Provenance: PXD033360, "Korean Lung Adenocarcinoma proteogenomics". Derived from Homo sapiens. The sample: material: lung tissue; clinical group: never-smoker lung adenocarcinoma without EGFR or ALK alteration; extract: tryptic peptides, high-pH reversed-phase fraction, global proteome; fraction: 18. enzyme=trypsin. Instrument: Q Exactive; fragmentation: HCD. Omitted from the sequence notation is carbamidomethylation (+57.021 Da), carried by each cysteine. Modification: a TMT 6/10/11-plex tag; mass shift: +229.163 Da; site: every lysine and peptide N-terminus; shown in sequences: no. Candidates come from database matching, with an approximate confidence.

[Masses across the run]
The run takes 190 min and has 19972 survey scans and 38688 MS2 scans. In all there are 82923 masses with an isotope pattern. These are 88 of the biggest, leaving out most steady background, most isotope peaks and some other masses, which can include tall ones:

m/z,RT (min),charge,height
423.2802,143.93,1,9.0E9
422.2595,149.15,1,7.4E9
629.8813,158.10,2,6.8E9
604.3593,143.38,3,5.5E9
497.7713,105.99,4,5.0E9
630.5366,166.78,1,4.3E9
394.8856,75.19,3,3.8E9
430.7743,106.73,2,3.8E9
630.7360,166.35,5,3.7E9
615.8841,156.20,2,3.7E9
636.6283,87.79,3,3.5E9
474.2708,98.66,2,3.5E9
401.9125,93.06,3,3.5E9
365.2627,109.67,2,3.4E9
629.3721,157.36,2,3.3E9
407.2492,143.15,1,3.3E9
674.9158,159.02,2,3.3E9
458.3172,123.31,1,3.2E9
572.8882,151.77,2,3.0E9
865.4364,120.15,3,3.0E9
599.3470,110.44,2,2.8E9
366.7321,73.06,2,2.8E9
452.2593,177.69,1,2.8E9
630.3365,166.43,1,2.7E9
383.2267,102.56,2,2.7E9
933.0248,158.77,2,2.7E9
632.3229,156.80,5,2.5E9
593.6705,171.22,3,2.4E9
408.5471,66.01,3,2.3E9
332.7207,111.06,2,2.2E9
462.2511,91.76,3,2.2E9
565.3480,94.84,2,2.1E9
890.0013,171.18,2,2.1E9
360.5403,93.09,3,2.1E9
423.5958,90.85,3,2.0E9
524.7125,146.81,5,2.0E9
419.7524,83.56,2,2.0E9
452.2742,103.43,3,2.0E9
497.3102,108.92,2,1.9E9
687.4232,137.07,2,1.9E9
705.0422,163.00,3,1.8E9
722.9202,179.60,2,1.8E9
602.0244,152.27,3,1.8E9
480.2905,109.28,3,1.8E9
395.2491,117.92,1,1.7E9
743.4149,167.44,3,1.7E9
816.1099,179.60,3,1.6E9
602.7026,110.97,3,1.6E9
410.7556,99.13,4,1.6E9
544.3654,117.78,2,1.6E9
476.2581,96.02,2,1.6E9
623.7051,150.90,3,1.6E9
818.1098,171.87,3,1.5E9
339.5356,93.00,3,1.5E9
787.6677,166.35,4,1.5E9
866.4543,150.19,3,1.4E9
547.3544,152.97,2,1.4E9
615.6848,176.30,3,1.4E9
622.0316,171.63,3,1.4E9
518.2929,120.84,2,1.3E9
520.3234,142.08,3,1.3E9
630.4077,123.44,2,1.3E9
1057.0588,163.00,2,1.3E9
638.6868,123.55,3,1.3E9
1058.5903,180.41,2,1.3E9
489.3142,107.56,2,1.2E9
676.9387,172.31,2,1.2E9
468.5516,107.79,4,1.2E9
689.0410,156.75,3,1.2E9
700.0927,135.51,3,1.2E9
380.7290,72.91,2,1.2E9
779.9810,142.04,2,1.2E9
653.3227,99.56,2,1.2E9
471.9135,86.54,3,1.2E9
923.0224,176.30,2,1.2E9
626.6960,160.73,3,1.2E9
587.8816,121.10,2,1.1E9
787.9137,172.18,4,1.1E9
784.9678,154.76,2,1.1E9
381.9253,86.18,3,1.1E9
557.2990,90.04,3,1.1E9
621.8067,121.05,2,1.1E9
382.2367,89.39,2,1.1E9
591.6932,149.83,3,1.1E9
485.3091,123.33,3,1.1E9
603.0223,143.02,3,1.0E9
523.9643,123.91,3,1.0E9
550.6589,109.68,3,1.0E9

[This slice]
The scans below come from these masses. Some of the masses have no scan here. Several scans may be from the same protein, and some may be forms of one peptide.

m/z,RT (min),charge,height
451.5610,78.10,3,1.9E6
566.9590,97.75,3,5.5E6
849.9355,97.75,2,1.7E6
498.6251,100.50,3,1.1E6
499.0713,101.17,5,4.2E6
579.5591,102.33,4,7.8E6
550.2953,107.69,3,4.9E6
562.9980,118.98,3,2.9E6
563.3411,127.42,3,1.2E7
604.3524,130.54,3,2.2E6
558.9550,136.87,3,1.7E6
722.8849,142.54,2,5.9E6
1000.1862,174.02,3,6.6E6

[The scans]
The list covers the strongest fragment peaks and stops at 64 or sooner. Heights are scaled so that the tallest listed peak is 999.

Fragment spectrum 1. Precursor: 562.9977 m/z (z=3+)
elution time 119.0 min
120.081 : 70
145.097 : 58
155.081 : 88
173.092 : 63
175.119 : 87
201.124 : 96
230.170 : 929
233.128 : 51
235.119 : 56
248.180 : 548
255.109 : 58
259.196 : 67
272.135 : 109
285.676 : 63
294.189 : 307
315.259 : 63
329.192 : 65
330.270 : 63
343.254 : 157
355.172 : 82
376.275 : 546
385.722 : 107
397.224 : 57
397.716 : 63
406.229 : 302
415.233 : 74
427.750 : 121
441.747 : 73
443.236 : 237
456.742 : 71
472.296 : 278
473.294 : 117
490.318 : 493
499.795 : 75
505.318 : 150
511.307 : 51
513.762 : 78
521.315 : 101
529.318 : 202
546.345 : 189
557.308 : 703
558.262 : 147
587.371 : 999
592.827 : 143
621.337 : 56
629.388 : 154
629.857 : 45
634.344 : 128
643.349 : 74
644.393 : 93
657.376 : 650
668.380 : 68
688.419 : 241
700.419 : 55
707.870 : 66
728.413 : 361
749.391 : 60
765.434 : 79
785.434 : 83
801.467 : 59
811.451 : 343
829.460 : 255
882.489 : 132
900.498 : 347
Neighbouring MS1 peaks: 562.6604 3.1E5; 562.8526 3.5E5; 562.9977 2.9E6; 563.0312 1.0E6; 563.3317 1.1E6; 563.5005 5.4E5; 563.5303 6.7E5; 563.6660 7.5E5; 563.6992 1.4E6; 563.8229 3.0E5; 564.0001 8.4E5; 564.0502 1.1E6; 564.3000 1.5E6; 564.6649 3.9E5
Match: LEGQATAVTPNK - 0.99
Source protein: Oxysterol-binding protein-related protein 11 (OSBPL11, Q9BXB4)
Peak annotations: y1 at 376.275, y2 at 490.318, y3 at 587.371, y3^2 at 294.189, y4 at 688.419, b1 at 343.254, b2 at 472.296, b3 at 529.318, b4 at 657.376, b5 at 728.413, b6 at 829.460, b7 at 900.498, y2-17 at 473.294, y3-17^2 at 285.676, b3-18 at 511.307, b6-18 at 811.451, b7-18 at 882.489, a1 at 315.259, a5 at 700.419, a6 at 801.467, internal AT-28 at 145.097, internal AT-18 at 155.081, internal AT at 173.092, internal VT at 201.124, tag ion at 230.170

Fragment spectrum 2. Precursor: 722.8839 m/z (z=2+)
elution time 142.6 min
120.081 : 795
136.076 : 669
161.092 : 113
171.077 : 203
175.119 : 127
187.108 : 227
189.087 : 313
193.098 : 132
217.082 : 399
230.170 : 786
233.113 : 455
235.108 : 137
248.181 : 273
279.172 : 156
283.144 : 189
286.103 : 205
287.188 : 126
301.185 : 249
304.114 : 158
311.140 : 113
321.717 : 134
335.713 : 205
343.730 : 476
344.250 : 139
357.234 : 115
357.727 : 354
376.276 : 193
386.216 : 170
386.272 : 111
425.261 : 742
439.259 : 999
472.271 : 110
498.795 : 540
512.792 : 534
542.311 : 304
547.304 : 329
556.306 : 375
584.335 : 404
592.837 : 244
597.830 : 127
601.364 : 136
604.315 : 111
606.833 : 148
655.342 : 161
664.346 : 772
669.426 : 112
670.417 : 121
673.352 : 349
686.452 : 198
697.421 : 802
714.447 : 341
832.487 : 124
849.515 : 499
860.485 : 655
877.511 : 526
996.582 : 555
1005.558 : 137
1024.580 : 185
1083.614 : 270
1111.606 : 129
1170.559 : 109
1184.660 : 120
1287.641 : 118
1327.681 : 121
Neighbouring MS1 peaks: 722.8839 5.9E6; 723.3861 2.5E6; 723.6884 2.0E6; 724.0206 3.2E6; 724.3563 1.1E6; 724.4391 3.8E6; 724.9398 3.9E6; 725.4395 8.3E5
Match: RNTLYFSTDV - 0.99
Source protein: Active breakpoint cluster region-related protein (ABR, Q12979)
Peak annotations: y2 at 233.113, b1 at 386.272, b3 at 601.364, b4 at 714.447, b5 at 877.511, b5^2 at 439.259, b6 at 1024.580, b6^2 at 512.792, b7 at 1111.606, b7^2 at 556.306, b8^2 at 606.833, b9 at 1327.681, b9^2 at 664.346, b3-17 at 584.335, b4-17 at 697.421, b5-17 at 860.485, b7-18^2 at 547.304, b8-18^2 at 597.830, b9-18^2 at 655.342, a4 at 686.452, a5 at 849.515, a6 at 996.582, a7 at 1083.614, internal ST-28 at 161.092, internal ST-18 at 171.077, internal ST at 189.087, internal TD at 217.082, internal FS at 235.108, internal YF-28 at 283.144, internal STD-18 at 286.103, internal STD at 304.114, internal YF at 311.140, imm. F at 120.081, imm. Y at 136.076, tag ion at 230.170

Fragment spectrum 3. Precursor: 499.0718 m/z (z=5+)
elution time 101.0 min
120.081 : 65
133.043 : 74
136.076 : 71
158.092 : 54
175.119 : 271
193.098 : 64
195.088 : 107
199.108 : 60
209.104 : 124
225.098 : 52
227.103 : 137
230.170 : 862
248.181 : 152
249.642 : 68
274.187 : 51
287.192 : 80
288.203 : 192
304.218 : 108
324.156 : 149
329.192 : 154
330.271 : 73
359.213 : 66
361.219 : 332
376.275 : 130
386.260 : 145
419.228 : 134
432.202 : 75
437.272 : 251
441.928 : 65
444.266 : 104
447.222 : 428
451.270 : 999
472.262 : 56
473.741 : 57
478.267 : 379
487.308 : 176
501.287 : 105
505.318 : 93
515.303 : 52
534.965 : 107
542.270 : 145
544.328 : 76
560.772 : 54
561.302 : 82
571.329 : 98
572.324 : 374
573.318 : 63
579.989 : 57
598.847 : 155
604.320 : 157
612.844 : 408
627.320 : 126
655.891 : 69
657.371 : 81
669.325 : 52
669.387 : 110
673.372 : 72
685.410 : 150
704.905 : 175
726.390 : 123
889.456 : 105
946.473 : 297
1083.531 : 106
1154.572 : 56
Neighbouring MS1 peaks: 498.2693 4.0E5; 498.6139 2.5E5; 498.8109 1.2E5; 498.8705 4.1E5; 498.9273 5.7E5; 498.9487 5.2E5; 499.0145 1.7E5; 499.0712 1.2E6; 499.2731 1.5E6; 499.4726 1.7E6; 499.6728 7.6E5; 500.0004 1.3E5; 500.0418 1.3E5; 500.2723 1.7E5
Match: GCPKPPEIAHGYVEHSVR - 0.99
Source protein: Haptoglobin (HP, P00738)
Peak annotations: y1 at 175.119, y2 at 274.187, y3 at 361.219, y4^2 at 249.642, y5 at 627.320, y6 at 726.390, y7 at 889.456, y8 at 946.473, y8^2 at 473.741, y9 at 1083.531, y9^2 at 542.270, y10 at 1154.572, b1 at 287.192, b2 at 447.222, b4^2 at 451.270, b7^2 at 612.844, b8^2 at 669.387, b9^2 at 704.905, b11^3 at 534.965, y1-17 at 158.092, a2 at 419.228, internal HG at 195.088, internal PE-28 at 199.108, internal AH at 209.104, internal HS at 225.098, internal PE at 227.103, internal PPE at 324.156, imm. C(cam) at 133.043, imm. Y at 136.076, tag ion at 230.170

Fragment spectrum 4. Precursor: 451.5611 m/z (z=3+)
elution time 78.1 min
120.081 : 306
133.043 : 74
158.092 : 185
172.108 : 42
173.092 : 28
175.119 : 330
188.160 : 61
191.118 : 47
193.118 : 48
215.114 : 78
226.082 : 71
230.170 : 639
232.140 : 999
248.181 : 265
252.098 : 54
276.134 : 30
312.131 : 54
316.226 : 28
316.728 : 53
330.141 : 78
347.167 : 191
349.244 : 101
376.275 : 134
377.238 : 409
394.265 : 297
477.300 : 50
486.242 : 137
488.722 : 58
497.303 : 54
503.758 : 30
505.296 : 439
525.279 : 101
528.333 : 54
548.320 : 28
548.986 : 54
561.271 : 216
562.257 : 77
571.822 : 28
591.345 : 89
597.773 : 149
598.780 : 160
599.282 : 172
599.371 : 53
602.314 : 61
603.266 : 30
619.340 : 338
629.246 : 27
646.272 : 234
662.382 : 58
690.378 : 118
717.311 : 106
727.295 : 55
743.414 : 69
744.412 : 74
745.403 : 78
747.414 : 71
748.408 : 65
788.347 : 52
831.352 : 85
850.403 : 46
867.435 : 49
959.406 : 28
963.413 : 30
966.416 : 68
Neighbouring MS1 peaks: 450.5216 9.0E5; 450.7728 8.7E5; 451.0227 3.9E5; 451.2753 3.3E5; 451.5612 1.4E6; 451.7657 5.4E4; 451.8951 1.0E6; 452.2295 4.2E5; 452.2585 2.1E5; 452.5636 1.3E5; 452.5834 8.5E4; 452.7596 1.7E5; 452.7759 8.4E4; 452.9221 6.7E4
Match: FQNACRDGR - 0.99
Source protein: Core-binding factor subunit beta (CBFB, Q13951)
Peak annotations: y1 at 175.119, y2 at 232.140, y3 at 347.167, y8^2 at 488.722, b1 at 377.238, b2 at 505.296, b3 at 619.340, b4 at 690.378, b5 at 850.403, b6^2 at 503.758, b7^2 at 561.271, y1-17 at 158.092, y2-17 at 215.114, y3-17 at 330.141, y4-17 at 486.242, y5-17 at 646.272, y6-17 at 717.311, y7-17 at 831.352, y8-17 at 959.406, b3-17 at 602.314, a1 at 349.244, a2 at 477.300, a3 at 591.345, a4 at 662.382, imm. F at 120.081, imm. C(cam) at 133.043, tag ion at 230.170

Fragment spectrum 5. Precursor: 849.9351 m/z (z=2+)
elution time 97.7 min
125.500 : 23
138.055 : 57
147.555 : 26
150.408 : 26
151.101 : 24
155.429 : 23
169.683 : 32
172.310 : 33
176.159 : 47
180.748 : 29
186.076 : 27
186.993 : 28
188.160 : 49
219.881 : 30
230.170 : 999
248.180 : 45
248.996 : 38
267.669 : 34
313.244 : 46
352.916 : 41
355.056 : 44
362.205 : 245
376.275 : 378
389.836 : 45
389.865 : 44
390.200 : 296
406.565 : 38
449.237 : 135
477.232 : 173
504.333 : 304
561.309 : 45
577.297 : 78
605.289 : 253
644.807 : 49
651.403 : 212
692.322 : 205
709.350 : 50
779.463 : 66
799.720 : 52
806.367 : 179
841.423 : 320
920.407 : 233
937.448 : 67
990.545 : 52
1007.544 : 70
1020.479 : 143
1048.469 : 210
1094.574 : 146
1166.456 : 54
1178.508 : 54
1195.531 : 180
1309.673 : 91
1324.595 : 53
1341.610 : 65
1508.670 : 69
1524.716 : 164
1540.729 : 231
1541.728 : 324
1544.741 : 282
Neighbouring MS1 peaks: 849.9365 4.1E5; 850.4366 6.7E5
Match: CSQSNNQFQK - 0.99
Source protein: Active breakpoint cluster region-related protein (ABR, Q12979)
Peak annotations: y1 at 376.275, y2 at 504.333, y3 at 651.403, y4 at 779.463, y6 at 1007.544, y7 at 1094.574, y9 at 1309.673, b1 at 390.200, b2 at 477.232, b3 at 605.289, b4 at 692.322, b5 at 806.367, b6 at 920.407, b7 at 1048.469, b8 at 1195.531, b8-17 at 1178.508, a1 at 362.205, a2 at 449.237, a3 at 577.297, prec-17^2 at 841.423, tag ion at 230.170

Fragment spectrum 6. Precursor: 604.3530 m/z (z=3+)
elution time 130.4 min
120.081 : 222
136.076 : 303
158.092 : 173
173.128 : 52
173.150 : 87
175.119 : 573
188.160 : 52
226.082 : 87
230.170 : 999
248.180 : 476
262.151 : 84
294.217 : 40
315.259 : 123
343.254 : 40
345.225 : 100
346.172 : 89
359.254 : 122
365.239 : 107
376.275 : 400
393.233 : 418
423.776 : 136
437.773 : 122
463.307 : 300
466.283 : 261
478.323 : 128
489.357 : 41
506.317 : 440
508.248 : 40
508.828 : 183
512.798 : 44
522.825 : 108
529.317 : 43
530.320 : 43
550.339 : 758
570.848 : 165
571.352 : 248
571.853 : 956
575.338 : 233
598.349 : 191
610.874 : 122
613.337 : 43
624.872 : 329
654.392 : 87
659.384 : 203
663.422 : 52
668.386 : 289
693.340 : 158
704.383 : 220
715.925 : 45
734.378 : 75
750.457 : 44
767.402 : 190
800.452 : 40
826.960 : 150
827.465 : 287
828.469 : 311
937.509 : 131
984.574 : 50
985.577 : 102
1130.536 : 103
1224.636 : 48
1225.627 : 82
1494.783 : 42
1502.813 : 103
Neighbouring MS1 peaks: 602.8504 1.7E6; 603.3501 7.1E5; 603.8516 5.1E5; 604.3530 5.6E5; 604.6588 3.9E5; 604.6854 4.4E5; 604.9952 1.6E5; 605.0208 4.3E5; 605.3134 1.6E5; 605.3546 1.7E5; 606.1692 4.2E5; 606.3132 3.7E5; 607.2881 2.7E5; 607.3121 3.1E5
Match: KGTEGLGFSITSR - 0.99
Source protein: Partitioning defective 3 homolog (PARD3, Q8TEW0)
Peak annotations: y1 at 175.119, y2 at 262.151, y7 at 767.402, y9 at 937.509, b1^2 at 294.217, b4^2 at 437.773, b5^2 at 466.283, b6^2 at 522.825, b8^2 at 624.872, b9^2 at 668.386, y1-17 at 158.092, y3-17 at 346.172, b9-18^2 at 659.384, b10-18^2 at 715.925, prec-18^3 at 598.349, imm. F at 120.081, tag ion at 230.170

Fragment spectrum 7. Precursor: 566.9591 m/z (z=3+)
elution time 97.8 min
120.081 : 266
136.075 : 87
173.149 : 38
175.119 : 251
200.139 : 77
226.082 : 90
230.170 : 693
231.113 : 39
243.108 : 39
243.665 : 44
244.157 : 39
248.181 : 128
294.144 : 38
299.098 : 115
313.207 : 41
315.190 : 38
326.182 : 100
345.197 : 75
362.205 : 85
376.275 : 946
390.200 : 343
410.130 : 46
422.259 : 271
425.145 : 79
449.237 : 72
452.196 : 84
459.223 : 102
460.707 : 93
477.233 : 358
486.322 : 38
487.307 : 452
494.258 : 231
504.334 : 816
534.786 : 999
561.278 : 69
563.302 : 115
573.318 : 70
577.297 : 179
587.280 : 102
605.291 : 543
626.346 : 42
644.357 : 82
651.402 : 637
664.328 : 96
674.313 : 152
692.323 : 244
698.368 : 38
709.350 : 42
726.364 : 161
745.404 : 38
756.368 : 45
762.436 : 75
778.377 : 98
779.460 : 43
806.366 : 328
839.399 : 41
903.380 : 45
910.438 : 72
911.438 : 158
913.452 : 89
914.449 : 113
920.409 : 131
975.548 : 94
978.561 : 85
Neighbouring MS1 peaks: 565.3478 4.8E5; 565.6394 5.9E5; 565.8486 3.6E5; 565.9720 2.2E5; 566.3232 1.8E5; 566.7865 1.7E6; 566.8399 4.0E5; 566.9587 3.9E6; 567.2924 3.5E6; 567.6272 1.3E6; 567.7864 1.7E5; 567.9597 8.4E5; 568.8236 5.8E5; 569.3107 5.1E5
The same neutral mass as scan 5, at another charge and at about the same time. Shared peaks include scan 5's b3, b4, b5, b6, y1, y2, y3 and y4.
Match: CSQSNNQFQK - 0.99
Source protein: Active breakpoint cluster region-related protein (ABR, Q12979)
Peak annotations: y1 at 376.275, y2 at 504.334, y3 at 651.402, y4 at 779.460, b1 at 390.200, b2 at 477.233, b3 at 605.291, b4 at 692.323, b5 at 806.366, b6 at 920.409, y2-18 at 486.322, y2-17 at 487.307, y2-17^2 at 244.157, y4-17 at 762.436, b2-18 at 459.223, b3-18 at 587.280, b4-18 at 674.313, b6-17 at 903.380, a1 at 362.205, a2 at 449.237, a3 at 577.297, a4 at 664.328, prec-17^3 at 561.278, internal NQ at 243.108, imm. F at 120.081, tag ion at 230.170

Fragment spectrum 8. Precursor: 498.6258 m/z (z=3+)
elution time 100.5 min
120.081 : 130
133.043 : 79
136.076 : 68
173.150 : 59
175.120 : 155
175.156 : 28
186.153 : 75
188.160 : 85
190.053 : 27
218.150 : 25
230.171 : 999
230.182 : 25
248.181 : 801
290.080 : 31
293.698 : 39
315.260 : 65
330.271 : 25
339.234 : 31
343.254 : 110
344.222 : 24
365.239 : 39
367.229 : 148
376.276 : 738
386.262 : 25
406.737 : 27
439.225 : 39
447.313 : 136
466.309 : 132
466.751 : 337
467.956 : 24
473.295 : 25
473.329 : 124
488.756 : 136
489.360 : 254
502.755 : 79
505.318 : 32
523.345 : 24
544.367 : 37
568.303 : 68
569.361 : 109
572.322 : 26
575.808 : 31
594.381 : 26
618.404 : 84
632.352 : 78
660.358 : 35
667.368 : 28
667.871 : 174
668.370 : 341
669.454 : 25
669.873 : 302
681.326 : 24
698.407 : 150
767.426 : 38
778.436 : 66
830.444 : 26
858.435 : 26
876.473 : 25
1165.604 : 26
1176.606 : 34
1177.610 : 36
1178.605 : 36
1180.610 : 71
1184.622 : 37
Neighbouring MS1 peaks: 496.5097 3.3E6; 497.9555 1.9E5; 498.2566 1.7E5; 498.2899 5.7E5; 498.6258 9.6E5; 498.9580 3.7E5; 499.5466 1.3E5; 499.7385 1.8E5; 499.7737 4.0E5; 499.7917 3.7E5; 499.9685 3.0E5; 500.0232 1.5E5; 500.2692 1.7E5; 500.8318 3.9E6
Match: LSRECEIK as its M+1 isotope - 0.99
Source protein: Core-binding factor subunit beta (CBFB, Q13951)
Peak annotations: y1 at 376.276, y2 at 489.360, y3 at 618.404, y4 at 778.436, y7^2 at 575.808, b1 at 343.254, b3^2 at 293.698, b6^2 at 502.755, b3-17 at 569.361, b4-17 at 698.407, b5-17 at 858.435, a1 at 315.260, imm. C(cam) at 133.043, tag ion at 230.171

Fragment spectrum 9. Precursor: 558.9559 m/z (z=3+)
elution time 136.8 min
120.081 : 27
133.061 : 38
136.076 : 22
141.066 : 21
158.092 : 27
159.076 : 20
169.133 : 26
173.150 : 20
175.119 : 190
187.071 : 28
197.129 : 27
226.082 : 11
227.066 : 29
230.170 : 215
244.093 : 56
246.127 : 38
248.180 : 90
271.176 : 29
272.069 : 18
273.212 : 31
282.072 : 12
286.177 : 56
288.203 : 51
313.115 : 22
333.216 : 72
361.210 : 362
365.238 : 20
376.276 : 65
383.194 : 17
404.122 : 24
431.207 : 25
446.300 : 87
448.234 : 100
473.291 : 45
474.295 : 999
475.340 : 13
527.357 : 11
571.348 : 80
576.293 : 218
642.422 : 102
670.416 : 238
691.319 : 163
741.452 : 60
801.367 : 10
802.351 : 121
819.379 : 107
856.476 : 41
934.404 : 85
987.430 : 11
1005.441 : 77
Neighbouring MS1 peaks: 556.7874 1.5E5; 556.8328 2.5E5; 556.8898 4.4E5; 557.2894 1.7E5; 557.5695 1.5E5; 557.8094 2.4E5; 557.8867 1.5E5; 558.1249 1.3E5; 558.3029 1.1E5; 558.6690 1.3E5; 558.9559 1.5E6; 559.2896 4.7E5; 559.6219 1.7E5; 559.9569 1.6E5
Match: MLPVADQDQCIR - 0.99
Source protein: Haptoglobin (HP, P00738)
Peak annotations: y1 at 175.119, y2 at 288.203, y3 at 448.234, y4 at 576.293, y5 at 691.319, y6 at 819.379, y7 at 934.404, y8 at 1005.441, b1 at 361.210, b2 at 474.295, b3 at 571.348, b4 at 670.416, b5 at 741.452, b6 at 856.476, y1-17 at 158.092, y2-17 at 271.176, y3-17 at 431.207, y6-18 at 801.367, y6-17 at 802.351, y8-18 at 987.430, a1 at 333.216, a2 at 446.300, a4 at 642.422, internal AD-28 at 159.076, internal PV-28 at 169.133, internal AD at 187.071, internal PV at 197.129, internal DQ at 244.093, internal PVAD at 383.194, internal DQC at 404.122, tag ion at 230.170

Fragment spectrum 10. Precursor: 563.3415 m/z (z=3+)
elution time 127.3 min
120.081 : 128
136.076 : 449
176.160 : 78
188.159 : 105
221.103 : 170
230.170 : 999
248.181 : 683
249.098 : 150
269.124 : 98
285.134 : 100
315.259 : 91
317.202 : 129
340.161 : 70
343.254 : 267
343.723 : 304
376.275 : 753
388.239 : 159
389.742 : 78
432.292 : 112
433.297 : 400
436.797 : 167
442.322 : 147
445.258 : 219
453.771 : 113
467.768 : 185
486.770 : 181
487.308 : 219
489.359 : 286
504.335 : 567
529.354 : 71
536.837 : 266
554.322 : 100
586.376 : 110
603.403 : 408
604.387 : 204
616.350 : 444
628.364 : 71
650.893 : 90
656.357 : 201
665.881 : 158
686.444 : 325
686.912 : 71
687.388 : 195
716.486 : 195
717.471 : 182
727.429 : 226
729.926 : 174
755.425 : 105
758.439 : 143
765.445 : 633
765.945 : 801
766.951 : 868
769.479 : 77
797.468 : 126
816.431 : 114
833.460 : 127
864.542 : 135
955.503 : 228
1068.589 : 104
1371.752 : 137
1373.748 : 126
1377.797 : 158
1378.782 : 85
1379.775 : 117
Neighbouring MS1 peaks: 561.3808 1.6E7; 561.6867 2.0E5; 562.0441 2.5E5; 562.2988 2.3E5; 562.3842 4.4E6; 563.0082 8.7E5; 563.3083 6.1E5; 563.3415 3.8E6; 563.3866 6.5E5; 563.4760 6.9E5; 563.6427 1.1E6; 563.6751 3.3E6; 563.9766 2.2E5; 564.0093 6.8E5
Match: SAVEAERLVAGK - 0.99
Source protein: Dolichyl-diphosphooligosaccharide--protein glycosyltransferase subunit 1 (RPN1, P04843)
Peak annotations: y1 at 376.275, y2 at 433.297, y3 at 504.335, y4 at 603.403, y5 at 716.486, y6^2 at 436.797, y8^2 at 536.837, y10^2 at 650.893, b1 at 317.202, b2 at 388.239, b3 at 487.308, b4 at 616.350, b5 at 687.388, b6 at 816.431, b7^2 at 486.770, b10^2 at 628.364, y4-17 at 586.376, b7-17 at 955.503, b8-17 at 1068.589, tag ion at 230.170

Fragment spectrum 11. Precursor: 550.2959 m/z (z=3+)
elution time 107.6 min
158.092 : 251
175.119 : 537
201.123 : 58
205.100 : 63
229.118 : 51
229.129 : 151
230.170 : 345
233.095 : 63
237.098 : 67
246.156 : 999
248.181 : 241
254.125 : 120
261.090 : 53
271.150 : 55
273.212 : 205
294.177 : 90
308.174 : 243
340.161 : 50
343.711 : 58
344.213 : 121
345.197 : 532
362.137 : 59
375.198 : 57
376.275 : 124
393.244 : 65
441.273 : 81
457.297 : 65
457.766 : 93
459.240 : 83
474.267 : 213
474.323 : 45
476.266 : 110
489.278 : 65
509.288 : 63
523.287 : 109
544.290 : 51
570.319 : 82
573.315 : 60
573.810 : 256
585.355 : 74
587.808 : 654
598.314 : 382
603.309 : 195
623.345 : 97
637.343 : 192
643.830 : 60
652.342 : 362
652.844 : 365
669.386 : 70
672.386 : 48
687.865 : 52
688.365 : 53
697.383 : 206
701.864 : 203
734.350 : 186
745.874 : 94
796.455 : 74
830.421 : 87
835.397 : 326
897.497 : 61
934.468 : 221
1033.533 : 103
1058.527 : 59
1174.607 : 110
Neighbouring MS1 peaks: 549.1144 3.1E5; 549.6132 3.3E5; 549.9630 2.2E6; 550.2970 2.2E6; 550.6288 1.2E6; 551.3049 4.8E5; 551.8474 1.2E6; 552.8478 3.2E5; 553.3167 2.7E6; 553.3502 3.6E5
Match: DNRVVTMEVEAR as its M+1 isotope - 0.99
Source protein: Copine-1 (CPNE1, Q99829)
Peak annotations: y1 at 175.119, y2 at 246.156, y3 at 375.198, y4 at 474.267, y5 at 603.309, y6 at 734.350, y7 at 835.397, y8 at 934.468, y9 at 1033.533, y11^2 at 652.342, b1 at 345.197, b2 at 459.240, b3^2 at 308.174, b6^2 at 457.766, b7^2 at 523.287, b8 at 1174.607, b8^2 at 587.808, b9^2 at 637.343, b10^2 at 701.864, y1-17 at 158.092, y2-17 at 229.129, y11-17^2 at 643.830, b3-17 at 598.314, b4-17 at 697.383, b5-17 at 796.455, b6-17 at 897.497, prec-17^3 at 544.290, internal VT at 201.123, internal TM-28 at 205.100, internal EV at 229.118, internal TM at 233.095, internal ME at 261.090, internal NR at 271.150, internal TME at 362.137, tag ion at 230.170, y11^2+i at 652.844

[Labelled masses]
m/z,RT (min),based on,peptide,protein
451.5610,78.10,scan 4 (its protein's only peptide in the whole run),FQNACRDGR,CBFB (rests on one peptide)
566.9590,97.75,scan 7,CSQSNNQFQK,ABR
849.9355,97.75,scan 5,CSQSNNQFQK,ABR
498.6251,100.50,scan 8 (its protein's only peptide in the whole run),LSRECEIK as its M+1 isotope,CBFB (rests on one peptide)
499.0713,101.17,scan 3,GCPKPPEIAHGYVEHSVR,HP
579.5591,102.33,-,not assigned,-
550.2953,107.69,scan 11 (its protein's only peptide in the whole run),DNRVVTMEVEAR as its M+1 isotope,CPNE1 (rests on one peptide)
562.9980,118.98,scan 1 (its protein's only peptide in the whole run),LEGQATAVTPNK,OSBPL11 (rests on one peptide)
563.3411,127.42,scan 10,SAVEAERLVAGK,RPN1
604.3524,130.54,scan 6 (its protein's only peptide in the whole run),KGTEGLGFSITSR,PARD3 (rests on one peptide)
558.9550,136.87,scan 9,MLPVADQDQCIR,HP
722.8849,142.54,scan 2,RNTLYFSTDV,ABR
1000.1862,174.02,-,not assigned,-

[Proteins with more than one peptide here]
- Scans 2, 5 and 7: 2 peptides of Active breakpoint cluster region-related protein (ABR, Q12979). These scans cover residues 201-210 and 850-859 of its 859 residues.
- Scans 3 and 9: 2 peptides of Haptoglobin (HP, P00738). These scans cover residues 32-49 and 300-311 of its 406 residues.
- Scans 4 and 8: 2 peptides of Core-binding factor subunit beta (CBFB, Q13951). These scans cover residues 21-28 and 44-52 of its 182 residues.